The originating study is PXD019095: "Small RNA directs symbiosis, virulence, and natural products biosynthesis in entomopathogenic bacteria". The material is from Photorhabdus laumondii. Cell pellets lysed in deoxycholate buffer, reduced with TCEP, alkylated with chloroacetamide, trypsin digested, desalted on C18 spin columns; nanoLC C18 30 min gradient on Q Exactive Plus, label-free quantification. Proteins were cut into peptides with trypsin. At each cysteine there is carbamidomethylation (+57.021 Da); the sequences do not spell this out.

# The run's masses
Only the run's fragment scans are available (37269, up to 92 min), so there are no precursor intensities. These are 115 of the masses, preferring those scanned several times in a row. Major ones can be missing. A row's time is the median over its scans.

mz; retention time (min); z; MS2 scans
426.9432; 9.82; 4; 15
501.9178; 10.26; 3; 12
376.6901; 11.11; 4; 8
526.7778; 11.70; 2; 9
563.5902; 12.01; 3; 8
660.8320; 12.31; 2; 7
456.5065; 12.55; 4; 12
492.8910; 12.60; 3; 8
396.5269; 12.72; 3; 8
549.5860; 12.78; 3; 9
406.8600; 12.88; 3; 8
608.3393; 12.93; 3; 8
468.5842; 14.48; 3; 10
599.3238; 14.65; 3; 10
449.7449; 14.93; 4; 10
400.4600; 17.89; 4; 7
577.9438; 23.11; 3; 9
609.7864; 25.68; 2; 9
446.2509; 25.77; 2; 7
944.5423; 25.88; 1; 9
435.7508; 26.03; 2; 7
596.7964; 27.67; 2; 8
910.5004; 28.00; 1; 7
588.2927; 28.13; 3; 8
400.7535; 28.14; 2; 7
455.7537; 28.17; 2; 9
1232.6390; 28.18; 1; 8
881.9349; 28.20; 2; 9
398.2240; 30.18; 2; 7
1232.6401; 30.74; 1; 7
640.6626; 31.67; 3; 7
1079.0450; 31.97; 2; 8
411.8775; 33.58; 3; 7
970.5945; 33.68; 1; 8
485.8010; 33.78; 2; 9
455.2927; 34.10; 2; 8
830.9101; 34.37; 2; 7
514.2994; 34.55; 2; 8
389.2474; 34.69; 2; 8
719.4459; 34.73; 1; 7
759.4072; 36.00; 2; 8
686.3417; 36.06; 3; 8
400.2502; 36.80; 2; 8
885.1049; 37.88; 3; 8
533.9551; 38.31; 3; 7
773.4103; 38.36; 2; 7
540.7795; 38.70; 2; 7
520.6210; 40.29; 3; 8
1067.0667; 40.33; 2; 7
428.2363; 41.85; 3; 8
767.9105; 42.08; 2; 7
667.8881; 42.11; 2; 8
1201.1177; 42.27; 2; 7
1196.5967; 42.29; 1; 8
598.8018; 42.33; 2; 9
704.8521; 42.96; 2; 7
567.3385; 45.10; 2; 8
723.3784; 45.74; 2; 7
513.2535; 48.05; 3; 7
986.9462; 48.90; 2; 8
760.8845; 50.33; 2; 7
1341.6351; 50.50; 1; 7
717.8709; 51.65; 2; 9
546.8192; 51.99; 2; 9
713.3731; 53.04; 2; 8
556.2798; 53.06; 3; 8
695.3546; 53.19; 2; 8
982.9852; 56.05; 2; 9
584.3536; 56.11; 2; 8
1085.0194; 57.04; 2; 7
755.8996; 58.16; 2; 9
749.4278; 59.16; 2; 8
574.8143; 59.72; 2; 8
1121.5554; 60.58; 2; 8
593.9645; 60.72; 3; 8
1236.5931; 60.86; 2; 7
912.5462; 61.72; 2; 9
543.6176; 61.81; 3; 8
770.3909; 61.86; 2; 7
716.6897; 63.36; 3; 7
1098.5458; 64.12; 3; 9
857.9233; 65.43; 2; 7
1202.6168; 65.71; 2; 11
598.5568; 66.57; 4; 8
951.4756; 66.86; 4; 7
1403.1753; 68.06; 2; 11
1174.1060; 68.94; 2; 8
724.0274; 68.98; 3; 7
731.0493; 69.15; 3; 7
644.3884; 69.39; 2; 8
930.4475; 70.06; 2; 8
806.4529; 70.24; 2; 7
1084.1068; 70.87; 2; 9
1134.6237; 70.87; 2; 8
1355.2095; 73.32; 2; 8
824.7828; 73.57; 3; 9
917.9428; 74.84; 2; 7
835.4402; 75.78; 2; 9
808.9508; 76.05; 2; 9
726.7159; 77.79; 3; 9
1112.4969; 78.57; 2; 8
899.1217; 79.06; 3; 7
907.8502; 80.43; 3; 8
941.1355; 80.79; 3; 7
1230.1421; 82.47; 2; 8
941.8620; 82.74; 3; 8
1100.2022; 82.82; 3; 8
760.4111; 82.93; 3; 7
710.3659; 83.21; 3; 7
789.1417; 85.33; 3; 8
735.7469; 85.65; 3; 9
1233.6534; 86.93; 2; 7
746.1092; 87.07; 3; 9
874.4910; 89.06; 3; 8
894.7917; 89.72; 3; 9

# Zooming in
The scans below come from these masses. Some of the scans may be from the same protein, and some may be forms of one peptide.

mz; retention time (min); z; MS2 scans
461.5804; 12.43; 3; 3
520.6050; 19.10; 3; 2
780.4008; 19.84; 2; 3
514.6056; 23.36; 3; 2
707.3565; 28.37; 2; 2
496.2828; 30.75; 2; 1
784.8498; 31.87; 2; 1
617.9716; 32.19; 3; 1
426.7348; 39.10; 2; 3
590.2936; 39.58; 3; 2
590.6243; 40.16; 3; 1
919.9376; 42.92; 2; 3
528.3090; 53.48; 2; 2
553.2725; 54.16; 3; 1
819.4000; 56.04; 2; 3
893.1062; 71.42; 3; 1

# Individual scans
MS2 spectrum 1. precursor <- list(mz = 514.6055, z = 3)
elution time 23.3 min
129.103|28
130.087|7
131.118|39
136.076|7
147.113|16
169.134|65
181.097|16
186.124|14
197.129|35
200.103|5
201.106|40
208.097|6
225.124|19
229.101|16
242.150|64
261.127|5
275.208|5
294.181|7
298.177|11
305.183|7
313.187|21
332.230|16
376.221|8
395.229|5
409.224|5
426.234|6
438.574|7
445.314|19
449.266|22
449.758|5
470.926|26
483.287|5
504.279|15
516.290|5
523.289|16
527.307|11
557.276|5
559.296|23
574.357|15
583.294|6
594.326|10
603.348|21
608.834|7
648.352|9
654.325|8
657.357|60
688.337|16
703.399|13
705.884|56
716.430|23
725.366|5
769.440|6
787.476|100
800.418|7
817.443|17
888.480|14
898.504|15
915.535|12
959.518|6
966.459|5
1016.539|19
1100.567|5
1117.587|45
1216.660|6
ID: MPPVTGAANEELGKK
Conf.: near certain
Marked peaks:
* 657.357 = y13^2
* 705.884 = y14^2
* 1117.587 = y11
* 201.106 = a2
* 129.103 = y1-H2O
* 470.926 = y14^3
* 559.296 = y11^2
* 1016.539 = y10
* 445.314 = y4
* 817.443 = y7
* 332.230 = y3
* 229.101 = b2
* 523.289 = internal-PPVTGA
* 147.113 = y1
* 574.357 = y5
* 888.480 = y8
* 703.399 = y6
* 298.177 = internal-PVT
* 648.352 = y13-H2O^2
* 654.325 = b7
* 130.087 = y1-NH3
* 438.574 = y13^3
* 608.834 = y12^2
* 294.181 = internal-PPV
* 800.418 = y7-NH3
* 583.294 = b6
* 1216.660 = y12
* 959.518 = y9
* 426.234 = internal-PVTGA
* 725.366 = b8
* 1100.567 = y11-NH3
* 275.208 = y2
* 395.229 = internal-PPVT
* 200.103 = internal-GAA
* 409.224 = y7^2
Likely also present: IQALVQASAK, 2+, precursor 514.81. Ions: b2 242.150, y3 305.183, b3 313.187, y4 376.221, y5 504.279, y6 603.348, y7 716.430, y8 787.476, y9 915.535

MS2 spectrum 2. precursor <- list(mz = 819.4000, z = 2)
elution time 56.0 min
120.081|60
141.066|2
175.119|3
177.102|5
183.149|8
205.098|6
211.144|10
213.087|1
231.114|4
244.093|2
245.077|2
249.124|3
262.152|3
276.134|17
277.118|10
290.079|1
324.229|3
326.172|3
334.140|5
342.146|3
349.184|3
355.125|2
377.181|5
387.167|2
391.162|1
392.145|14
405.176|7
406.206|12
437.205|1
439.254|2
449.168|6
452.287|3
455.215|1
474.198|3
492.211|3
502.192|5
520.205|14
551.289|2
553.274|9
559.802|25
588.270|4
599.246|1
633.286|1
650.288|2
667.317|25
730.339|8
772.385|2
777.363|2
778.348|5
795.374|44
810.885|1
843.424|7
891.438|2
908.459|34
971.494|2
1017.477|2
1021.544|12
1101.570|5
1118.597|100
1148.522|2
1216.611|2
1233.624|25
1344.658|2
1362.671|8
ID: AGFEDPLLQNFGSSR
Conf.: near certain
Marked peaks:
* 1118.597 = y10
* 120.081 = imm(F)
* 795.374 = y7
* 908.459 = y8
* 667.317 = y6
* 1233.624 = y11
* 559.802 = y10^2
* 276.134 = b3
* 520.205 = b5
* 392.145 = internal-FED
* 1021.544 = y9
* 406.206 = y4
* 277.118 = internal-FE
* 211.144 = internal-PL
* 553.274 = y5
* 1362.671 = y12
* 730.339 = b7
* 183.149 = internal-PL-CO
* 843.424 = b8
* 405.176 = b4
* 449.168 = internal-GFED
* 205.098 = internal-GF
* 1101.570 = y10-NH3
* 778.348 = y7-NH3
* 177.102 = internal-GF-CO
* 334.140 = internal-GFE
* 377.181 = a4
* 502.192 = b5-H2O
* 326.172 = internal-DPL
* 175.119 = y1
* 249.124 = internal-FE-CO
* 452.287 = internal-PLLQ
* 349.184 = y3
* 324.229 = internal-PLL
* 492.211 = a5
* 262.152 = y2
* 245.077 = internal-ED
* 891.438 = y8-NH3
* 777.363 = y7-H2O
* 650.288 = y6-NH3
* 971.494 = b9
* 387.167 = b4-H2O
* 551.289 = y10-NH3^2
* 1344.658 = y12-H2O
* 439.254 = internal-DPLL
* 455.215 = internal-EDPL
* 213.087 = internal-DP
* 599.246 = b6-H2O
* 810.885 = precursor-NH3^2

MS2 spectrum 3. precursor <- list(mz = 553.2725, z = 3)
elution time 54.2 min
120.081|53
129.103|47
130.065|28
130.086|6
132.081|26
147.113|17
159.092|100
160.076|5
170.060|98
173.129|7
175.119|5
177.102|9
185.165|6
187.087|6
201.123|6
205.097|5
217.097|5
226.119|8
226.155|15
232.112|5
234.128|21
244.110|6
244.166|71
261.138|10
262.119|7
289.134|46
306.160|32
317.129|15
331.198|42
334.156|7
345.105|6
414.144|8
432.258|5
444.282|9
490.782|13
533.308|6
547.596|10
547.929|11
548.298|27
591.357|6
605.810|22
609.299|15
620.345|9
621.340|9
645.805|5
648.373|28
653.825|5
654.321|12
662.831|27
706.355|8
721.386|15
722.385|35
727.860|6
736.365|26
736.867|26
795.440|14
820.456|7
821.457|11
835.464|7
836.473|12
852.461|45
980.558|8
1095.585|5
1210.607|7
ID: WFNN[Deamidated]DKGFGFISPK
Conf.: very likely
Marked peaks:
* 159.092 = imm(W)
* 244.166 = y2
* 120.081 = imm(F)
* 129.103 = y1-H2O
* 852.461 = y8
* 331.198 = y3
* 306.160 = a2
* 648.373 = y6
* 548.298 = y10^2
* 662.831 = y12^2
* 736.867 = y13^2 iso1
* 736.365 = y13^2
* 605.810 = y11^2
* 234.128 = internal-FN-CO
* 147.113 = y1
* 226.155 = y2-H2O
* 795.440 = y7
* 490.782 = y9^2
* 654.321 = y12-NH3^2
* 547.929 = precursor-NH3^3 iso1
* 547.596 = precursor-NH3^3
* 177.102 = internal-GF-CO
* 444.282 = y4
* 980.558 = y9
* 1210.607 = y11
* 173.129 = internal-IS-CO
* 334.156 = b2
* 262.119 = internal-FN
* 201.123 = internal-IS
* 345.105 = internal-NN[Deamidated]D
* 130.086 = y1-NH3
* 1095.585 = y10
* 205.097 = internal-GF
* 653.825 = y12-H2O^2

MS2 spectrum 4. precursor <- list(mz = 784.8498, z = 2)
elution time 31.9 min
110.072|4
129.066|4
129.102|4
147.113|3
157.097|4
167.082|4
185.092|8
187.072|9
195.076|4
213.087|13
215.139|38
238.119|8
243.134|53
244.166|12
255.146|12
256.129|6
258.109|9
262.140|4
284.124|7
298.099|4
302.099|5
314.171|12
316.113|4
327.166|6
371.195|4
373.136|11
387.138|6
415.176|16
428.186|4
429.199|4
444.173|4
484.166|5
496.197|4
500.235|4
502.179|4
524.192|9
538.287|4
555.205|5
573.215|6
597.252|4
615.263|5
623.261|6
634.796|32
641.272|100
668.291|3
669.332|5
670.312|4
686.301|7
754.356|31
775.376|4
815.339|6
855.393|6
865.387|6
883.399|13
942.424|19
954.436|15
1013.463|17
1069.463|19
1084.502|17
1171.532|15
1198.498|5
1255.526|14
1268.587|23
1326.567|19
ID: LEAGEDAELPECHV
Conf.: near certain
Marked peaks:
* 641.272 = y5
* 243.134 = b2
* 215.139 = a2
* 754.356 = y6
* 1069.463 = y9
* 1326.567 = y12
* 415.176 = y3
* 954.436 = y8
* 1255.526 = y11
* 883.399 = y7
* 255.146 = y2
* 314.171 = b3
* 373.136 = internal-AGED
* 187.072 = internal-GE
* 258.109 = internal-EAG
* 524.192 = internal-PECH
* 686.301 = b7
* 815.339 = b8
* 623.261 = y5-H2O
* 387.138 = internal-PEC
* 865.387 = y7-H2O
* 615.263 = b6
* 302.099 = internal-GED
* 1198.498 = y10
* 316.113 = internal-EDA
* 500.235 = b5
* 371.195 = b4
* 129.066 = internal-AG
* 597.252 = b6-H2O
* 298.099 = internal-CH
* 110.072 = imm(H)
* 429.199 = internal-DAEL
* 668.291 = b7-H2O
Likely also present: ETAPSAASADMYLDK, 2+, precursor 785.36. Ions: y1 147.113, y2 262.140, y4 538.287, y5 669.332, y7 855.393, y8 942.424, y9 1013.463, y10 1084.502, y11 1171.532, y12 1268.587

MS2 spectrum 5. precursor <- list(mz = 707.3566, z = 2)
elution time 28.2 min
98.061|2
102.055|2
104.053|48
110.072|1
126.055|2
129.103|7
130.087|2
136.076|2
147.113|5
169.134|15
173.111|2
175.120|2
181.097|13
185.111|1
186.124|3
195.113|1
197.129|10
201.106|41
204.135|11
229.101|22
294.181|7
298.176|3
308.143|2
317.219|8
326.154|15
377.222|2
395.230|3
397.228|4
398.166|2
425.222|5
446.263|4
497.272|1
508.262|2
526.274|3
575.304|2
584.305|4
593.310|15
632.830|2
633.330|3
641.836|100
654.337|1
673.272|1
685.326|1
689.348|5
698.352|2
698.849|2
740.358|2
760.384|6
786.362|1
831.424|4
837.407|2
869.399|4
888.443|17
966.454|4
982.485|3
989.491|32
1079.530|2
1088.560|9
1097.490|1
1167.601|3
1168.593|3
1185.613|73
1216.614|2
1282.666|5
Against scan 1, the neutral mass is about 128.10 Da lighter. Recurring here: scan 1's b2 and y1. Moved by the same mass: scan 1's y3 to 204.135 (y2 here), y4 to 317.219 (y3 here), y5 to 446.263 (y4 here), y6 to 575.304 (y5 here), y7 to 689.348 (y6 here).
ID: MPPVTGAANEELGK
Conf.: near certain
Marked peaks:
* 641.836 = y13^2
* 1185.613 = y12
* 104.053 = imm(M)
* 201.106 = a2
* 989.491 = y10
* 229.101 = b2
* 888.443 = y9
* 169.134 = internal-PV-CO
* 326.154 = b3
* 593.310 = y12^2
* 204.135 = y2
* 197.129 = internal-PV
* 1088.560 = y11
* 317.219 = y3
* 294.181 = internal-PPV
* 129.103 = y1-H2O
* 760.384 = y7
* 1282.666 = y13
* 425.222 = b4
* 147.113 = y1
* 689.348 = y6
* 397.228 = a4
* 831.424 = y8
* 584.305 = y12-H2O^2
* 446.263 = y4
* 1168.593 = y12-NH3
* 395.230 = internal-PPVT
* 633.330 = y13-H2O^2 iso1
* 526.274 = b5
* 186.124 = y2-H2O
* 1167.601 = y12-H2O
* 298.176 = internal-PVT
* 632.830 = y13-H2O^2
* 575.304 = y5
* 130.087 = y1-NH3
* 698.849 = precursor-NH3^2
* 698.352 = precursor-H2O^2
* 508.262 = b5-H2O
* 102.055 = imm(E)
* 308.143 = b3-H2O
* 1097.490 = b11
* 195.113 = internal-PP
* 497.272 = internal-PVTGAA

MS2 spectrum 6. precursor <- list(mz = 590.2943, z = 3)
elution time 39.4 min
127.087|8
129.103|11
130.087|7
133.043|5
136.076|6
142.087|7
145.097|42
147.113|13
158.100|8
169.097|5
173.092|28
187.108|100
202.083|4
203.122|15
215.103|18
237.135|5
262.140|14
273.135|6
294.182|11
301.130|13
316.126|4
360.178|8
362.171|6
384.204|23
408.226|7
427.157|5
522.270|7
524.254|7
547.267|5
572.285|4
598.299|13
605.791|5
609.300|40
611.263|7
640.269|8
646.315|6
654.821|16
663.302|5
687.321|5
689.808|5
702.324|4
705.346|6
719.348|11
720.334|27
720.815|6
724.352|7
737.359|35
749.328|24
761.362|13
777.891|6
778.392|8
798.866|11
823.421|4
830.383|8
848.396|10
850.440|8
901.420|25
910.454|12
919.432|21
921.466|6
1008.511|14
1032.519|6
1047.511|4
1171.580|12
ID: DVFVHYSAIQSNNFK
Conf.: near certain
Marked peaks:
* 187.108 = a2
* 609.300 = y5
* 737.359 = y6
* 720.334 = y6-NH3
* 901.420 = b8-H2O
* 384.204 = internal-FVH
* 919.432 = b8
* 215.103 = b2
* 654.821 = y11^2
* 1008.511 = y9
* 301.130 = internal-HY
* 598.299 = b5
* 761.362 = b6
* 147.113 = y1
* 1171.580 = y10
* 129.103 = y1-H2O
* 294.182 = y2
* 719.348 = y6-H2O
* 848.396 = b7
* 360.178 = y6-H2O^2
* 778.392 = y13^2 iso1
* 830.383 = b7-H2O
* 850.440 = y7
* 522.270 = y4
* 130.087 = y1-NH3
* 408.226 = y3
* 136.076 = imm(Y)
* 273.135 = internal-HY-CO
* 362.171 = b3
* 1032.519 = b9
* 777.891 = y13^2
* 237.135 = internal-VH
* 547.267 = internal-FVHY
* 202.083 = internal-SN
* 316.126 = internal-SNN

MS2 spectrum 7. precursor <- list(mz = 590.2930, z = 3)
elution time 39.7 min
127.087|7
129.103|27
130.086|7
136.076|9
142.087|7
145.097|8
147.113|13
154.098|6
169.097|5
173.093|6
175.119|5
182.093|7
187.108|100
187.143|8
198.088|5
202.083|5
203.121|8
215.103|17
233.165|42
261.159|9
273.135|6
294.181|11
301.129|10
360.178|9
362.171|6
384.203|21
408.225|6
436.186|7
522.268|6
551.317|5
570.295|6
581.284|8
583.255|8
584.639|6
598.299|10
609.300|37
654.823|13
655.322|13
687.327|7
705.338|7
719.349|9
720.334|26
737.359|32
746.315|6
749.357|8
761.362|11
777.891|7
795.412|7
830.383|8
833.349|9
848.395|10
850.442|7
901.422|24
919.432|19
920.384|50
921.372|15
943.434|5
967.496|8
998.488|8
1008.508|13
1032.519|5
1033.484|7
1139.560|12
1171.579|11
Same precursor as scan 6 and at about the same time. Shared peaks include that scan's y4, y5, y6, y7, y9, y10, y11^2 and y13^2.
ID: DVFVHYSAIQSNNFK
Conf.: near certain
Marked peaks:
* 187.108 = a2
* 609.300 = y5
* 737.359 = y6
* 129.103 = y1-H2O
* 720.334 = y6-NH3
* 901.422 = b8-H2O
* 384.203 = internal-FVH
* 919.432 = b8
* 215.103 = b2
* 147.113 = y1
* 655.322 = y11^2 iso1
* 654.823 = y11^2
* 1008.508 = y9
* 1171.579 = y10
* 761.362 = b6
* 294.181 = y2
* 598.299 = b5
* 848.395 = b7
* 301.129 = internal-HY
* 136.076 = imm(Y)
* 719.349 = y6-H2O
* 360.178 = y6-H2O^2
* 830.383 = b7-H2O
* 850.442 = y7
* 777.891 = y13^2
* 130.086 = y1-NH3
* 362.171 = b3
* 408.225 = y3
* 522.268 = y4
* 273.135 = internal-HY-CO
* 202.083 = internal-SN
* 1032.519 = b9

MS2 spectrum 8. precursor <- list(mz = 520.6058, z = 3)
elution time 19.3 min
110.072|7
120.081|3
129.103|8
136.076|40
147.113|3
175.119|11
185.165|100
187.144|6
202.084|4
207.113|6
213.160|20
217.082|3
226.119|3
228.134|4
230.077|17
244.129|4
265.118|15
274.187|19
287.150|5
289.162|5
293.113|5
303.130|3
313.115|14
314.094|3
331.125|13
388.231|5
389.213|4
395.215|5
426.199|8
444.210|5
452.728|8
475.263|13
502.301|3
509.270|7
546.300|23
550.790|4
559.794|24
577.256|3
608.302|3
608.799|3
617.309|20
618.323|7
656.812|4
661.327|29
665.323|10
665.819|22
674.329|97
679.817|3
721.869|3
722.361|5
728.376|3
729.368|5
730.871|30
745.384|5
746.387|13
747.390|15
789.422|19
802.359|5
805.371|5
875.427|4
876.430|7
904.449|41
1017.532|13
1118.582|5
ID: VINDTIDKDASVNR
Conf.: near certain
Marked peaks:
* 185.165 = a2
* 674.329 = y12^2
* 904.449 = y8
* 730.871 = y13^2
* 661.327 = y6
* 559.794 = y10^2
* 546.300 = y5
* 665.819 = y12-NH3^2
* 617.309 = y11^2
* 213.160 = b2
* 789.422 = y7
* 230.077 = internal-ND
* 313.115 = internal-NDT-H2O
* 331.125 = internal-NDT
* 1017.532 = y9
* 475.263 = y4
* 175.119 = y1
* 665.323 = y12-H2O^2
* 452.728 = y8^2
* 509.270 = y9^2
* 395.215 = y7^2
* 289.162 = y2
* 1118.582 = y10
* 444.210 = y8-NH3^2
* 388.231 = y3
* 722.361 = y13-NH3^2
* 228.134 = internal-IN
* 202.084 = internal-ND-CO
* 244.129 = internal-DK
* 550.790 = y10-H2O^2
* 608.799 = y11-NH3^2
* 608.302 = y11-H2O^2
* 721.869 = y13-H2O^2
* 217.082 = internal-DT

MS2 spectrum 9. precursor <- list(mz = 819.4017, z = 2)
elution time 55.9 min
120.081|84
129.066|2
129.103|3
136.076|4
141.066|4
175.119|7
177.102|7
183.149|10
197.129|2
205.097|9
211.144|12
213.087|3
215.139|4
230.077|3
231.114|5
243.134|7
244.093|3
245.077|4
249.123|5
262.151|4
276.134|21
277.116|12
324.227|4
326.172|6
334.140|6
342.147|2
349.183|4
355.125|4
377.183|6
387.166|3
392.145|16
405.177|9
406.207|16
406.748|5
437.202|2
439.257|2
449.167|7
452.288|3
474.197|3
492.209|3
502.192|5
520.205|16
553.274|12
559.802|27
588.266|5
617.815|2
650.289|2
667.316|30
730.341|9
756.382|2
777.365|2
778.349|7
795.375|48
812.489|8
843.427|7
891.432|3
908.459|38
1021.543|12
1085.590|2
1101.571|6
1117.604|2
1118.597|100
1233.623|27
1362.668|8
The same precursor as scan 2 and at about the same time. Shared peaks include that scan's y6, y7, y8, y9, y10, y10^2, y11 and y12.
ID: AGFEDPLLQNFGSSR
Conf.: near certain
Marked peaks:
* 1118.597 = y10
* 120.081 = imm(F)
* 795.375 = y7
* 908.459 = y8
* 667.316 = y6
* 559.802 = y10^2
* 1233.623 = y11
* 276.134 = b3
* 520.205 = b5
* 392.145 = internal-FED
* 406.207 = y4
* 211.144 = internal-PL
* 1021.543 = y9
* 277.116 = internal-FE
* 553.274 = y5
* 183.149 = internal-PL-CO
* 405.177 = b4
* 205.097 = internal-GF
* 730.341 = b7
* 1362.668 = y12
* 843.427 = b8
* 175.119 = y1
* 177.102 = internal-GF-CO
* 449.167 = internal-GFED
* 778.349 = y7-NH3
* 1101.571 = y10-NH3
* 377.183 = a4
* 326.172 = internal-DPL
* 334.140 = internal-GFE
* 249.123 = internal-FE-CO
* 502.192 = b5-H2O
* 262.151 = y2
* 349.183 = y3
* 324.227 = internal-PLL
* 245.077 = internal-ED
* 492.209 = a5
* 452.288 = internal-PLLQ
* 891.432 = y8-NH3
* 213.087 = internal-DP
* 387.166 = b4-H2O
* 777.365 = y7-H2O
* 650.289 = y6-NH3
* 439.257 = internal-DPLL
* 129.066 = b2

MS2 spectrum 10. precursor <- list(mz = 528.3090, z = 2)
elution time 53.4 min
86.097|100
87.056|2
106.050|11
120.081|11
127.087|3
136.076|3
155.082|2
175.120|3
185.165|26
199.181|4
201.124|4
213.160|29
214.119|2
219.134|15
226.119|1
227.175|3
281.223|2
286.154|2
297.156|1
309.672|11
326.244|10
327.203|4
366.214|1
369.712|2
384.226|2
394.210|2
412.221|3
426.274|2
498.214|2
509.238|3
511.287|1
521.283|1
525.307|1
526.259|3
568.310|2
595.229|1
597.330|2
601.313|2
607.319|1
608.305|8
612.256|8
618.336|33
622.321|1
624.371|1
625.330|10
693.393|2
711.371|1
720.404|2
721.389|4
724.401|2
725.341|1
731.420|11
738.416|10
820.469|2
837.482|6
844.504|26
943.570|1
ID: GPSAVNVIVLS
Conf.: near certain
Marked peaks:
* 86.097 = imm(L/I)
* 213.160 = internal-VI
* 185.165 = internal-VI-CO
* 219.134 = y2
* 106.050 = y1
* 326.244 = internal-IVL
* 738.416 = b8
* 625.330 = b7
* 608.305 = b7-NH3
* 837.482 = b9
* 327.203 = internal-NVI
* 721.389 = b8-NH3
* 201.124 = y2-H2O
* 127.087 = a2
* 412.221 = b5
* 526.259 = b6
* 509.238 = b6-NH3
* 384.226 = a5
* 720.404 = b8-H2O
* 394.210 = b5-H2O
* 426.274 = internal-VNVI
* 155.082 = b2
* 597.330 = a7
* 214.119 = a3
* 87.056 = imm(N)
* 568.310 = internal-PSAVNV
* 607.319 = b7-H2O

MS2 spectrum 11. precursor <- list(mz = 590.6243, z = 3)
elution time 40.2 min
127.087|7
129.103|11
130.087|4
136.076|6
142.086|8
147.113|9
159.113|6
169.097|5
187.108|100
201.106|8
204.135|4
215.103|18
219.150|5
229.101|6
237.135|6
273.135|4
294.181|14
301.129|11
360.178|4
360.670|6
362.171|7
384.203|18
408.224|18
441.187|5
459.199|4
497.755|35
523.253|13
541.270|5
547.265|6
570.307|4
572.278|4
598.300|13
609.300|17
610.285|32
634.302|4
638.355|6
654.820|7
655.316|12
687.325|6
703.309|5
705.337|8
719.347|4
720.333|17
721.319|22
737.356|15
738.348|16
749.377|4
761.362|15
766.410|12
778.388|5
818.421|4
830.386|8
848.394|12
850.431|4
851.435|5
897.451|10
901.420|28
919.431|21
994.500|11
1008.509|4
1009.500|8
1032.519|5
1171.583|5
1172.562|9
Compared with scan 6, this peptide measures about 0.99 Da heavier. Shared peaks include that scan's b5, b6, b7, b8, b9, y1, y2 and y3. Moved by the same mass: that scan's y4 to 523.253, y5 to 610.285, y6 to 738.348, y7 to 851.435, y9 to 1009.500.
ID: DVFVHYSAIQSN[Deamidated]NFK
Conf.: very likely
Alternative assignments: DVFVHYSAIQSNN[Deamidated]FK, long shot
The peaks do not settle the modification site.
Marked peaks for the first candidate:
* 187.108 = a2
* 610.285 = y5
* 901.420 = b8-H2O
* 721.319 = y6-NH3
* 919.431 = b8
* 384.203 = internal-FVH
* 408.224 = y3
* 215.103 = b2
* 720.333 = y6-H2O
* 738.348 = y6
* 761.362 = b6
* 294.181 = y2
* 523.253 = y4
* 598.300 = b5
* 655.316 = y11^2
* 848.394 = b7
* 301.129 = internal-HY
* 129.103 = y1-H2O
* 147.113 = y1
* 1172.562 = y10
* 830.386 = b7-H2O
* 1009.500 = y9
* 362.171 = b3
* 237.135 = internal-VH
* 360.670 = y6-H2O^2
* 547.265 = internal-FVHY
* 136.076 = imm(Y)
* 1032.519 = b9
* 778.388 = y13^2
* 851.435 = y7
* 273.135 = internal-HY-CO
* 459.199 = internal-HYSA
* 130.087 = y1-NH3
* 570.307 = a5
* 572.278 = b10-NH3^2

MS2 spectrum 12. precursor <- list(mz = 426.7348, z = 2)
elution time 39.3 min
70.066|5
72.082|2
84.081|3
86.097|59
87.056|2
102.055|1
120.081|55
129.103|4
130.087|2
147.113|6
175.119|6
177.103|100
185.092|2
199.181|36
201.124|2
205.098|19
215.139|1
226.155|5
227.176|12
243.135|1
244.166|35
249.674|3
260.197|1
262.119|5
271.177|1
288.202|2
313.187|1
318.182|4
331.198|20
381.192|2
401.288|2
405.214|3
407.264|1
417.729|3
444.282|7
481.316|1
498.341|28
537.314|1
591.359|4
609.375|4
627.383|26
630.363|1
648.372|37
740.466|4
Compared with scan 3, this peptide measures about 805.34 Da lighter. Recurring here: scan 3's y1, y2, y3, y4 and y6.
ID: GFGFISPK
Conf.: near certain
Marked peaks:
* 177.103 = a2
* 86.097 = imm(L/I)
* 120.081 = imm(F)
* 648.372 = y6
* 244.166 = y2
* 331.198 = y3
* 205.098 = b2
* 444.282 = y4
* 147.113 = y1
* 262.119 = b3
* 70.066 = imm(P)
* 226.155 = y2-H2O
* 318.182 = internal-GFI
* 129.103 = y1-H2O
* 417.729 = precursor-H2O^2
* 405.214 = internal-GFIS
* 84.081 = imm(K-NH3)
* 201.124 = internal-IS
* 185.092 = internal-SP
* 130.087 = y1-NH3
* 630.363 = y6-H2O
* 313.187 = y3-H2O
Likely also present: LIEPLIR, 2+, precursor 427.28. Ions: y1 175.119, b2 227.176, y2 288.202, y3 401.288, y4 498.341, y5 627.383, y6 740.466

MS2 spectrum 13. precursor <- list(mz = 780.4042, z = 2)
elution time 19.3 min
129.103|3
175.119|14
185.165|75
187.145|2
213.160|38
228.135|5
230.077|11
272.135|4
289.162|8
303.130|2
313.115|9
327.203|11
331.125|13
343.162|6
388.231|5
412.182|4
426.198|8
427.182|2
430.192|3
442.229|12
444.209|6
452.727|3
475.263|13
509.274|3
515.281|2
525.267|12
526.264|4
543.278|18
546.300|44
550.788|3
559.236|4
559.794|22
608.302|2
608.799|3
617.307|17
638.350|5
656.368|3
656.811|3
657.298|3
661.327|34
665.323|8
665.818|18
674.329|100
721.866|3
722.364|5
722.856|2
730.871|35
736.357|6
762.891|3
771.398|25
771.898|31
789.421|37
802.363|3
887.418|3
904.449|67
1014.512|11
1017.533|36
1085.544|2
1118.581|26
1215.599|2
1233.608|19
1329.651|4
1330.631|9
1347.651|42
Same neutral mass as scan 8, in a different charge state and at about the same time. Shared peaks include scan 8's y8^2, y9, y9^2, y10, y10^2, y11^2, y12^2 and y13^2.
ID: VINDTIDKDASVNR
Conf.: near certain
Marked peaks:
* 674.329 = y12^2
* 185.165 = a2
* 904.449 = y8
* 546.300 = y5
* 1347.651 = y12
* 213.160 = b2
* 789.421 = y7
* 1017.533 = y9
* 730.871 = y13^2
* 661.327 = y6
* 771.898 = precursor-NH3^2
* 1118.581 = y10
* 559.794 = y10^2
* 1233.608 = y11
* 665.818 = y12-NH3^2
* 543.278 = b5
* 617.307 = y11^2
* 175.119 = y1
* 331.125 = internal-NDT
* 475.263 = y4
* 525.267 = b5-H2O
* 442.229 = b4
* 327.203 = b3
* 1014.512 = b9
* 230.077 = internal-ND
* 313.115 = internal-NDT-H2O
* 1330.631 = y12-NH3
* 665.323 = y12-H2O^2
* 289.162 = y2
* 444.209 = internal-INDT
* 343.162 = internal-IND
* 722.364 = y13-NH3^2
* 638.350 = b6-H2O
* 388.231 = y3
* 228.135 = internal-IN
* 526.264 = b5-H2O iso1
* 272.135 = y2-NH3
* 1329.651 = y12-H2O
* 887.418 = y8-NH3
* 656.368 = b6
* 452.727 = y8^2
* 509.274 = y9^2
* 430.192 = internal-DKDA
* 721.866 = y13-H2O^2
* 608.799 = y11-NH3^2
* 550.788 = y10-H2O^2
* 1215.599 = y11-H2O
* 1085.544 = b10
* 722.856 = y13-NH3^2 iso1
* 515.281 = a5
* 608.302 = y11-H2O^2

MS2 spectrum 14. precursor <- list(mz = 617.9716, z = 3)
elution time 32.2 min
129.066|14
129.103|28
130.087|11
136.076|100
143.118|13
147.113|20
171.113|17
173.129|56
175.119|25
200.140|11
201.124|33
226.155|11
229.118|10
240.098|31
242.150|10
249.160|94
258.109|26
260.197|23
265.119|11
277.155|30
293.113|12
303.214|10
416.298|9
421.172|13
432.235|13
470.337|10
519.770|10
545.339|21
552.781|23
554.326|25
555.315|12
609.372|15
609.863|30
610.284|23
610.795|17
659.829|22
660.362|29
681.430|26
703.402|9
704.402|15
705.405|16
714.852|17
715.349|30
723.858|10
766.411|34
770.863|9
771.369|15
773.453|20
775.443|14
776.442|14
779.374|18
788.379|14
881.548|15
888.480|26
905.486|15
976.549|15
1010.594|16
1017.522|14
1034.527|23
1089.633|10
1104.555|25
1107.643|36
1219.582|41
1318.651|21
ID: LYEQVDSEDLDEIKR
Conf.: near certain
Marked peaks:
* 136.076 = imm(Y)
* 249.160 = a2
* 1219.582 = y10
* 201.124 = internal-DL-CO
* 240.098 = internal-EQ-H2O
* 277.155 = b2
* 715.349 = y12-NH3^2
* 660.362 = y5
* 888.480 = y7
* 258.109 = internal-EQ
* 175.119 = y1
* 1104.555 = y9
* 552.781 = y9^2
* 659.829 = y11^2
* 545.339 = y4
* 1318.651 = y11
* 773.453 = y6
* 779.374 = y13-H2O^2
* 714.852 = y12-H2O^2
* 1017.522 = y8
* 788.379 = y13^2
* 421.172 = internal-YEQ
* 293.113 = internal-YE
* 200.140 = y3-NH3^2
* 265.119 = internal-YE-CO
* 229.118 = internal-DL
* 303.214 = y2
* 723.858 = y12^2
* 416.298 = y3

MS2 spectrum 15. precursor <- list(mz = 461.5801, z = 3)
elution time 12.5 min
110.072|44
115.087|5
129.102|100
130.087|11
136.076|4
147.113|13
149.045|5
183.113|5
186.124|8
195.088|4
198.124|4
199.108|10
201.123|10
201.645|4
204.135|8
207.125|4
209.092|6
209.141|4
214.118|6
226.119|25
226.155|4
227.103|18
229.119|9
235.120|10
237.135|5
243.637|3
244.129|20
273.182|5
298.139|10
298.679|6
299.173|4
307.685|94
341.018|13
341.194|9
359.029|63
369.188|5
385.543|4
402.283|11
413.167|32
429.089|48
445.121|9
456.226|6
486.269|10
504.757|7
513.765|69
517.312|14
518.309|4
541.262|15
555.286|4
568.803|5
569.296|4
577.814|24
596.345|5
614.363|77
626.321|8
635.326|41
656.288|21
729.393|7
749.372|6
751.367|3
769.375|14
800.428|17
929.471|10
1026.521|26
ID: IDKPEADPDRVK
Conf.: very likely
Marked peaks:
* 129.102 = y1-H2O
* 307.685 = y5^2
* 614.363 = y5
* 513.765 = y9^2
* 635.326 = y11^2
* 413.167 = internal-PEAD
* 1026.521 = y9
* 577.814 = y10^2
* 244.129 = internal-DK
* 227.103 = internal-PE
* 800.428 = y7
* 517.312 = y4
* 769.375 = b7
* 147.113 = y1
* 402.283 = y3
* 130.087 = y1-NH3
* 298.139 = internal-PEA
* 929.471 = y8
* 201.123 = a2
* 199.108 = internal-PE-CO
* 229.119 = b2
* 626.321 = y11-H2O^2
* 504.757 = y9-H2O^2
* 729.393 = y6
* 298.679 = y5-H2O^2
* 209.092 = internal-PE-H2O
* 568.803 = y10-H2O^2
* 369.188 = internal-PDR
* 385.543 = y10^3
* 569.296 = y10-H2O^2 iso1
* 201.645 = y3^2
* 299.173 = y5-NH3^2
* 226.155 = internal-KP
* 518.309 = y4 iso1
* 751.367 = b7-H2O

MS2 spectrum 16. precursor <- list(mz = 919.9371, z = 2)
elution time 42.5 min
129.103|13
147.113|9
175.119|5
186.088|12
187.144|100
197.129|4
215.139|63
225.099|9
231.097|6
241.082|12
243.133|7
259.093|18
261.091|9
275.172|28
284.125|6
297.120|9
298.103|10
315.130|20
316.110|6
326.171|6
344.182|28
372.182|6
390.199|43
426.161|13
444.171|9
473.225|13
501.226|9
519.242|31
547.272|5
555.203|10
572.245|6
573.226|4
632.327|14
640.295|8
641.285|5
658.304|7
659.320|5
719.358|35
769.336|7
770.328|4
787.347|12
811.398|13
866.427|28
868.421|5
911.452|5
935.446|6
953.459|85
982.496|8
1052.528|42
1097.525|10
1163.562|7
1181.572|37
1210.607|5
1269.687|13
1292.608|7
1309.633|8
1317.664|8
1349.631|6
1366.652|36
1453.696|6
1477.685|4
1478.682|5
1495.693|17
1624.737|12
ID: TLEEGQEVSFSIEN[Deamidated]GAK
Conf.: near certain
Marked peaks:
* 187.144 = a2
* 953.459 = y9
* 215.139 = b2
* 390.199 = y4
* 1052.528 = y10
* 1181.572 = y11
* 1366.652 = y13
* 719.358 = y7
* 519.242 = y5
* 344.182 = b3
* 275.172 = y3
* 866.427 = y8
* 315.130 = internal-EGQ
* 259.093 = internal-EE
* 1495.693 = y14
* 632.327 = y6
* 473.225 = b4
* 129.103 = y1-H2O
* 186.088 = internal-GQ
* 787.347 = b7
* 241.082 = internal-EE-H2O
* 1624.737 = y15
* 298.103 = internal-EEG-H2O
* 297.120 = internal-EGQ-H2O
* 501.226 = y5-H2O
* 147.113 = y1
* 444.171 = internal-EEGQ
* 640.295 = b6-H2O
* 1309.633 = y12
* 1163.562 = y11-H2O
* 243.133 = internal-LE
* 769.336 = b7-H2O
* 658.304 = b6
* 1292.608 = y12-NH3
* 935.446 = y9-H2O
* 316.110 = internal-EEG
* 1349.631 = y13-NH3
* 326.171 = b3-H2O
* 231.097 = internal-EE-CO
* 372.182 = y4-H2O
* 641.285 = b6-NH3
* 1478.682 = y14-H2O iso1
* 770.328 = b7-NH3
* 197.129 = b2-H2O
* 1477.685 = y14-H2O

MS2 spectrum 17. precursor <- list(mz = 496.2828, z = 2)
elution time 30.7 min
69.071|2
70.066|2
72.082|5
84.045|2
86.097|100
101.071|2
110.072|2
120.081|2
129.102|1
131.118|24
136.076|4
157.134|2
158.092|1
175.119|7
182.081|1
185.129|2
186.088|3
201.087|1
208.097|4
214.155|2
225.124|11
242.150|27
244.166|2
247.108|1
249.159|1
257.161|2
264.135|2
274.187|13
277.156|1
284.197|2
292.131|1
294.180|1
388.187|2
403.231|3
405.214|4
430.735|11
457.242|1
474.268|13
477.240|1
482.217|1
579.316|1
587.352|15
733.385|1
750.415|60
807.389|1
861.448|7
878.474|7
ID: IQYLAEVR
Conf.: near certain
Marked peaks:
* 86.097 = imm(L/I)
* 750.415 = y6
* 242.150 = b2
* 587.352 = y5
* 274.187 = y2
* 474.268 = y4
* 430.735 = y7-H2O^2
* 225.124 = b2-NH3
* 878.474 = y7
* 175.119 = y1
* 861.448 = y7-NH3
* 72.082 = imm(V)
* 405.214 = b3
* 136.076 = imm(Y)
* 403.231 = y3
* 157.134 = internal-LA-CO
* 214.155 = a2
* 257.161 = y2-NH3
* 388.187 = b3-NH3
* 101.071 = imm(Q)
* 185.129 = internal-LA
* 84.045 = imm(E-H2O)
* 264.135 = internal-QY-CO
* 277.156 = internal-YL
* 249.159 = internal-YL-CO
* 201.087 = internal-AE
* 457.242 = y4-NH3
* 292.131 = internal-QY
* 158.092 = y1-NH3
* 733.385 = y6-NH3
* 294.180 = y5^2
* 477.240 = internal-YLAE

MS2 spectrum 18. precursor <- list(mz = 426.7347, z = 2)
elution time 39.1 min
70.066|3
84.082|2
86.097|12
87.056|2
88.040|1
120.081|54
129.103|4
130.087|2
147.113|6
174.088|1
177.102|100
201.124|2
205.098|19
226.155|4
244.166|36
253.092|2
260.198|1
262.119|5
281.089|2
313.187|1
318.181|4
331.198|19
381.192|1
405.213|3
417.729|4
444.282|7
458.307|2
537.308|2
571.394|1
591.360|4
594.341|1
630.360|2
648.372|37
The same precursor as scan 12 and at about the same time. The peaks in common include that scan's b2, b3, y1, y2, y3, y4 and y6.
ID: GFGFISPK
Conf.: near certain
Marked peaks:
* 177.102 = a2
* 120.081 = imm(F)
* 648.372 = y6
* 244.166 = y2
* 205.098 = b2
* 331.198 = y3
* 86.097 = imm(L/I)
* 444.282 = y4
* 147.113 = y1
* 262.119 = b3
* 226.155 = y2-H2O
* 318.181 = internal-GFI
* 129.103 = y1-H2O
* 417.729 = precursor-H2O^2
* 70.066 = imm(P)
* 405.213 = internal-GFIS
* 201.124 = internal-IS
* 84.082 = imm(K-NH3)
* 130.087 = y1-NH3
* 630.360 = y6-H2O
* 313.187 = y3-H2O

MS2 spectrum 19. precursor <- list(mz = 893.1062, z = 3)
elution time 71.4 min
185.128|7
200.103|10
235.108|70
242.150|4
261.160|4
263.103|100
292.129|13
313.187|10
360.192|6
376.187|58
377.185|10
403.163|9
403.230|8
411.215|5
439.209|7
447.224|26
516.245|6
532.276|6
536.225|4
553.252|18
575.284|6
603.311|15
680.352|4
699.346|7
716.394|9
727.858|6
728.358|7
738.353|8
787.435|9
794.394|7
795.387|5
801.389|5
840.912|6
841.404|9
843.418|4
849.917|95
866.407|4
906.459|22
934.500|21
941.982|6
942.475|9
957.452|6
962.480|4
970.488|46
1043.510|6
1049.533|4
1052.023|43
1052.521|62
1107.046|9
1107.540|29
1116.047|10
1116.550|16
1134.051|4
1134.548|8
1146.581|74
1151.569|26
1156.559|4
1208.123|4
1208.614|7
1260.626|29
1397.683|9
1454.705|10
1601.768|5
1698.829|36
ID: DFLAQYGALPFGHNPDFAIAEIDR
Conf.: near certain
Marked peaks:
* 263.103 = b2
* 849.917 = y15^2
* 1146.581 = y10
* 235.108 = a2
* 1052.521 = y19^2 iso1
* 376.187 = b3
* 970.488 = y18^2
* 1052.023 = y19^2
* 1698.829 = y15
* 1107.540 = y20-NH3^2
* 1260.626 = y11
* 1151.569 = y21^2
* 447.224 = b4
* 906.459 = y16^2
* 934.500 = y8
* 553.252 = internal-PFGHN
* 1116.550 = y20^2 iso1
* 603.311 = y5
* 292.129 = internal-QY
* 1454.705 = y13
* 200.103 = internal-AQ
* 377.185 = b3 iso1
* 313.187 = internal-LAQ
* 1116.047 = y20^2
* 787.435 = y7
* 716.394 = y6
* 841.404 = y15-NH3^2
* 942.475 = y17^2 iso1
* 1397.683 = y12
* 1107.046 = y20-H2O^2
* 738.353 = b6
* 403.230 = y3
* 185.128 = internal-LA
* 728.358 = y13^2 iso1
* 699.346 = y12^2
* 439.209 = internal-PFGH
* 575.284 = b5
* 727.858 = y13^2
* 532.276 = y4
* 1043.510 = y19-NH3^2
* 941.982 = y17^2
* 840.912 = y15-H2O^2
* 1601.768 = y14
* 801.389 = y14^2
* 1049.533 = y9
* 261.160 = internal-FL
* 866.407 = b8
* 242.150 = internal-GAL

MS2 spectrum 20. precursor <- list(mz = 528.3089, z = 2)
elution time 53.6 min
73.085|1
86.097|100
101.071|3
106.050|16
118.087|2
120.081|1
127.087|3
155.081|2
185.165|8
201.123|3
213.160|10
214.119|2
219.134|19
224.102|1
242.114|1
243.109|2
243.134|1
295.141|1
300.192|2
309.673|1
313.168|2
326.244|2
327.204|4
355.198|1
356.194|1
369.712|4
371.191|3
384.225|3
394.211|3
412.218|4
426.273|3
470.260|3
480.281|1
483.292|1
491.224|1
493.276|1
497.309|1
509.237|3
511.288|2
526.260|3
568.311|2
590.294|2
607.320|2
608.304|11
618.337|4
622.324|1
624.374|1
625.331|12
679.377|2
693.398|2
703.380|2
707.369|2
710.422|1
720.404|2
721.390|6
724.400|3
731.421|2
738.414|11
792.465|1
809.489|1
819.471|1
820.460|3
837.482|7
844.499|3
The same precursor as scan 10 and at about the same time. The peaks in common include scan 10's b2, b5, b6, b7, b8, b9, y1 and y2.
ID: GPSAVNVIVLS
Conf.: near certain
Marked peaks:
* 86.097 = imm(L/I)
* 219.134 = y2
* 106.050 = y1
* 625.331 = b7
* 738.414 = b8
* 608.304 = b7-NH3
* 213.160 = internal-VI
* 185.165 = internal-VI-CO
* 837.482 = b9
* 721.390 = b8-NH3
* 412.218 = b5
* 327.204 = internal-NVI
* 526.260 = b6
* 127.087 = a2
* 201.123 = y2-H2O
* 509.237 = b6-NH3
* 384.225 = a5
* 426.273 = internal-VNVI
* 394.211 = b5-H2O
* 820.460 = b9-NH3
* 607.320 = b7-H2O
* 214.119 = a3
* 720.404 = b8-H2O
* 155.081 = b2
* 300.192 = y3-H2O
* 326.244 = internal-IVL
* 568.311 = internal-PSAVNV
* 819.471 = b9-H2O
* 242.114 = b3
* 295.141 = b4-H2O
* 710.422 = a8
* 355.198 = internal-PSAV
* 809.489 = a9
* 224.102 = b3-H2O

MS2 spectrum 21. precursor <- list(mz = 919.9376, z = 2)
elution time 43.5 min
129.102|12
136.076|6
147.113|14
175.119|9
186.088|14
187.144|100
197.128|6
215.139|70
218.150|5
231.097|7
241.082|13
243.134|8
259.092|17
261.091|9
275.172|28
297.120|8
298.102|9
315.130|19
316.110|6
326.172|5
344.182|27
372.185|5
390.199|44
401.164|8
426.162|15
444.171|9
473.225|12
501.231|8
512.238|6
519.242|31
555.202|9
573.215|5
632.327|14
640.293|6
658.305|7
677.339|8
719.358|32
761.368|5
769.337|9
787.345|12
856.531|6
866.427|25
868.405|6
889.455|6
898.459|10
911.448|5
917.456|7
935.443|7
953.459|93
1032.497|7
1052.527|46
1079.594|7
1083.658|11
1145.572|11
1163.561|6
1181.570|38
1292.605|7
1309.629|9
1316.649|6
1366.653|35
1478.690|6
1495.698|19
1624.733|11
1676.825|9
Same precursor as scan 16. The peaks in common include that scan's y8, y9, y10, y11, y12, y13, y14 and y15.
ID: TLEEGQEVSFSIEN[Deamidated]GAK
Conf.: near certain
Marked peaks:
* 187.144 = a2
* 953.459 = y9
* 215.139 = b2
* 1052.527 = y10
* 390.199 = y4
* 1181.570 = y11
* 1366.653 = y13
* 719.358 = y7
* 519.242 = y5
* 275.172 = y3
* 344.182 = b3
* 866.427 = y8
* 1495.698 = y14
* 315.130 = internal-EGQ
* 259.092 = internal-EE
* 632.327 = y6
* 186.088 = internal-GQ
* 147.113 = y1
* 241.082 = internal-EE-H2O
* 129.102 = y1-H2O
* 473.225 = b4
* 787.345 = b7
* 1624.733 = y15
* 769.337 = b7-H2O
* 444.171 = internal-EEGQ
* 1309.629 = y12
* 298.102 = internal-EEG-H2O
* 243.134 = internal-LE
* 501.231 = y5-H2O
* 297.120 = internal-EGQ-H2O
* 658.305 = b6
* 1292.605 = y12-NH3
* 935.443 = y9-H2O
* 231.097 = internal-EE-CO
* 316.110 = internal-EEG
* 640.293 = b6-H2O
* 868.405 = b8-H2O
* 197.128 = b2-H2O
* 1163.561 = y11-H2O
* 512.238 = b5-H2O
* 326.172 = b3-H2O
* 372.185 = y4-H2O
* 218.150 = y2

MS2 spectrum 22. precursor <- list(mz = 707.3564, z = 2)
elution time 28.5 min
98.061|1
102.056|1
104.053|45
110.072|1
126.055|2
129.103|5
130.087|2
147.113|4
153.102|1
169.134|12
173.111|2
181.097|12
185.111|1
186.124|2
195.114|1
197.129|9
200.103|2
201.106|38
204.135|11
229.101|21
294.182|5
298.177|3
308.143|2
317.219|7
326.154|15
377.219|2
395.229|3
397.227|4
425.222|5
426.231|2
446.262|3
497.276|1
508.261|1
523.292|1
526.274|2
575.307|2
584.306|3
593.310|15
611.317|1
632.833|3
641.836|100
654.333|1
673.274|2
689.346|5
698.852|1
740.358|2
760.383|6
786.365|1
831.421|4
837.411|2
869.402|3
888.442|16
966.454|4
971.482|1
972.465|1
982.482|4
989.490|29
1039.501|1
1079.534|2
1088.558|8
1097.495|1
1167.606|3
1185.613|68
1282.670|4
Same precursor as scan 5 and at about the same time. Recurring here: scan 5's y8, y9, y10, y11, y12, y12^2, y13 and y13^2.
ID: MPPVTGAANEELGK
Conf.: near certain
Marked peaks:
* 641.836 = y13^2
* 1185.613 = y12
* 104.053 = imm(M)
* 201.106 = a2
* 989.490 = y10
* 229.101 = b2
* 888.442 = y9
* 593.310 = y12^2
* 326.154 = b3
* 169.134 = internal-PV-CO
* 204.135 = y2
* 197.129 = internal-PV
* 1088.558 = y11
* 317.219 = y3
* 760.383 = y7
* 689.346 = y6
* 294.182 = internal-PPV
* 425.222 = b4
* 129.103 = y1-H2O
* 397.227 = a4
* 147.113 = y1
* 1282.670 = y13
* 831.421 = y8
* 584.306 = y12-H2O^2
* 1167.606 = y12-H2O
* 632.833 = y13-H2O^2
* 446.262 = y4
* 298.177 = internal-PVT
* 395.229 = internal-PPVT
* 426.231 = internal-PVTGA
* 526.274 = b5
* 186.124 = y2-H2O
* 130.087 = y1-NH3
* 575.307 = y5
* 308.143 = b3-H2O
* 200.103 = internal-GAA
* 102.056 = imm(E)
* 508.261 = b5-H2O
* 971.482 = y10-H2O
* 654.333 = b7
* 497.276 = internal-PVTGAA
* 972.465 = y10-NH3
* 195.114 = internal-PP
* 523.292 = internal-PPVTGA
* 1097.495 = b11

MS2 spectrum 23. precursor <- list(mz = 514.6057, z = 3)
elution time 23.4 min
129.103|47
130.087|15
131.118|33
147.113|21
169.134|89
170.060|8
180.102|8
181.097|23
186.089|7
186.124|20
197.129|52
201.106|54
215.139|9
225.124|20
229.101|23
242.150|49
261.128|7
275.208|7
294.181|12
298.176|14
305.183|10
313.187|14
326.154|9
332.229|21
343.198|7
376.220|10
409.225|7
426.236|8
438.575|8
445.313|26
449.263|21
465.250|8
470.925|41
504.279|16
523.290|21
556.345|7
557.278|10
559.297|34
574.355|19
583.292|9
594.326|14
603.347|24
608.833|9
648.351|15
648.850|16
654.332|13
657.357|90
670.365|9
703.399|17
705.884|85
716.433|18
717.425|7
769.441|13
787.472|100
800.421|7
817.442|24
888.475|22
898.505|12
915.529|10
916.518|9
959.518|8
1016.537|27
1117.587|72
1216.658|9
The same precursor as scan 1 and at about the same time. Recurring here: that scan's y11, y11^2, y12, y12^2, y13^2, y13^3, y14^2 and y14^3.
ID: MPPVTGAANEELGKK
Conf.: near certain
Marked peaks:
* 657.357 = y13^2
* 169.134 = internal-PV-CO
* 705.884 = y14^2
* 1117.587 = y11
* 201.106 = a2
* 197.129 = internal-PV
* 129.103 = y1-H2O
* 470.925 = y14^3
* 559.297 = y11^2
* 1016.537 = y10
* 445.313 = y4
* 817.442 = y7
* 229.101 = b2
* 888.475 = y8
* 332.229 = y3
* 147.113 = y1
* 523.290 = internal-PPVTGA
* 186.124 = internal-GK
* 574.355 = y5
* 703.399 = y6
* 648.850 = y13-NH3^2
* 130.087 = y1-NH3
* 648.351 = y13-H2O^2
* 298.176 = internal-PVT
* 654.332 = b7
* 294.181 = internal-PPV
* 608.833 = y12^2
* 583.292 = b6
* 1216.658 = y12
* 326.154 = b3
* 426.236 = internal-PVTGA
* 959.518 = y9
* 438.575 = y13^3
* 275.208 = y2
* 343.198 = y6-H2O^2
* 556.345 = y5-H2O
* 409.225 = y7^2
* 800.421 = y7-NH3
* 186.089 = internal-AN
Likely also present: IQALVQASAK, 2+, precursor 514.81. Ions: b2 242.150, y3 305.183, b3 313.187, y4 376.220, y5 504.279, y6 603.347, y7 716.433, y8 787.472, y9 915.529

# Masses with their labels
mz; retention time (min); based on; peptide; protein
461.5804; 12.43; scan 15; IDKPEADPDRVK; infB
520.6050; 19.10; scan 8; VINDTIDKDASVNR; secF
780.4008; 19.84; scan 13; VINDTIDKDASVNR; secF
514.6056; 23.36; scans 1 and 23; MPPVTGAANEELGKK; secF
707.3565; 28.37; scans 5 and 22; MPPVTGAANEELGK; secF
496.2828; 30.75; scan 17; IQYLAEVR; Ribbon-helix-helix protein, CopG family (A0A6L9JNK5)
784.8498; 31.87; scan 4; LEAGEDAELPECHV; Ribbon-helix-helix protein, CopG family (A0A6L9JNK5)
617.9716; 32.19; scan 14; LYEQVDSEDLDEIKR; Aminotransferase class III-fold pyridoxal phosphate-dependent enzyme (A0A6L9JN22)
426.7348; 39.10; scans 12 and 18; GFGFISPK; cspA
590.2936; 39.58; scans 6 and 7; DVFVHYSAIQSNNFK; cspA
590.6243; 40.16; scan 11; DVFVHYSAIQSN[Deamidated]NFK (site uncertain); cspA
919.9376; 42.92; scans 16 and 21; TLEEGQEVSFSIEN[Deamidated]GAK; cspA
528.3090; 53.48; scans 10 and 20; GPSAVNVIVLS; cspA
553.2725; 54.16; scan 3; WFNN[Deamidated]DKGFGFISPK; cspA
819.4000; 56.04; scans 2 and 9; AGFEDPLLQNFGSSR; secF
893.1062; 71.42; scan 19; DFLAQYGALPFGHNPDFAIAEIDR; Aminotransferase class III-fold pyridoxal phosphate-dependent enzyme (A0A6L9JN22)

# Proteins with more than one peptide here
- Scans 1, 2, 5, 8, 9, 13, 22 and 23: 4 peptides of Protein-export membrane protein SecF (secF, A0A6L9JJV5). These scans cover residues 78-92, 98-112 and 116-129 of its 322 residues.
- Scans 3, 6, 7, 10, 11, 12, 16, 18, 20 and 21: 5 peptides of RNA chaperone/antiterminator CspA (cspA, A0A6L9JL21). These scans cover residues 11-24 and 29-71 of its 71 residues.
- Scans 4 and 17: 2 peptides of Ribbon-helix-helix protein, CopG family (GPY51_19235, A0A6L9JNK5). These scans cover residues 15-22 and 77-90 of its 90 residues.
- Scans 14 and 19: 2 peptides of Aminotransferase class III-fold pyridoxal phosphate-dependent enzyme (GPY51_18245, A0A6L9JN22). These scans cover residues 38-61 and 157-171 of its 855 residues.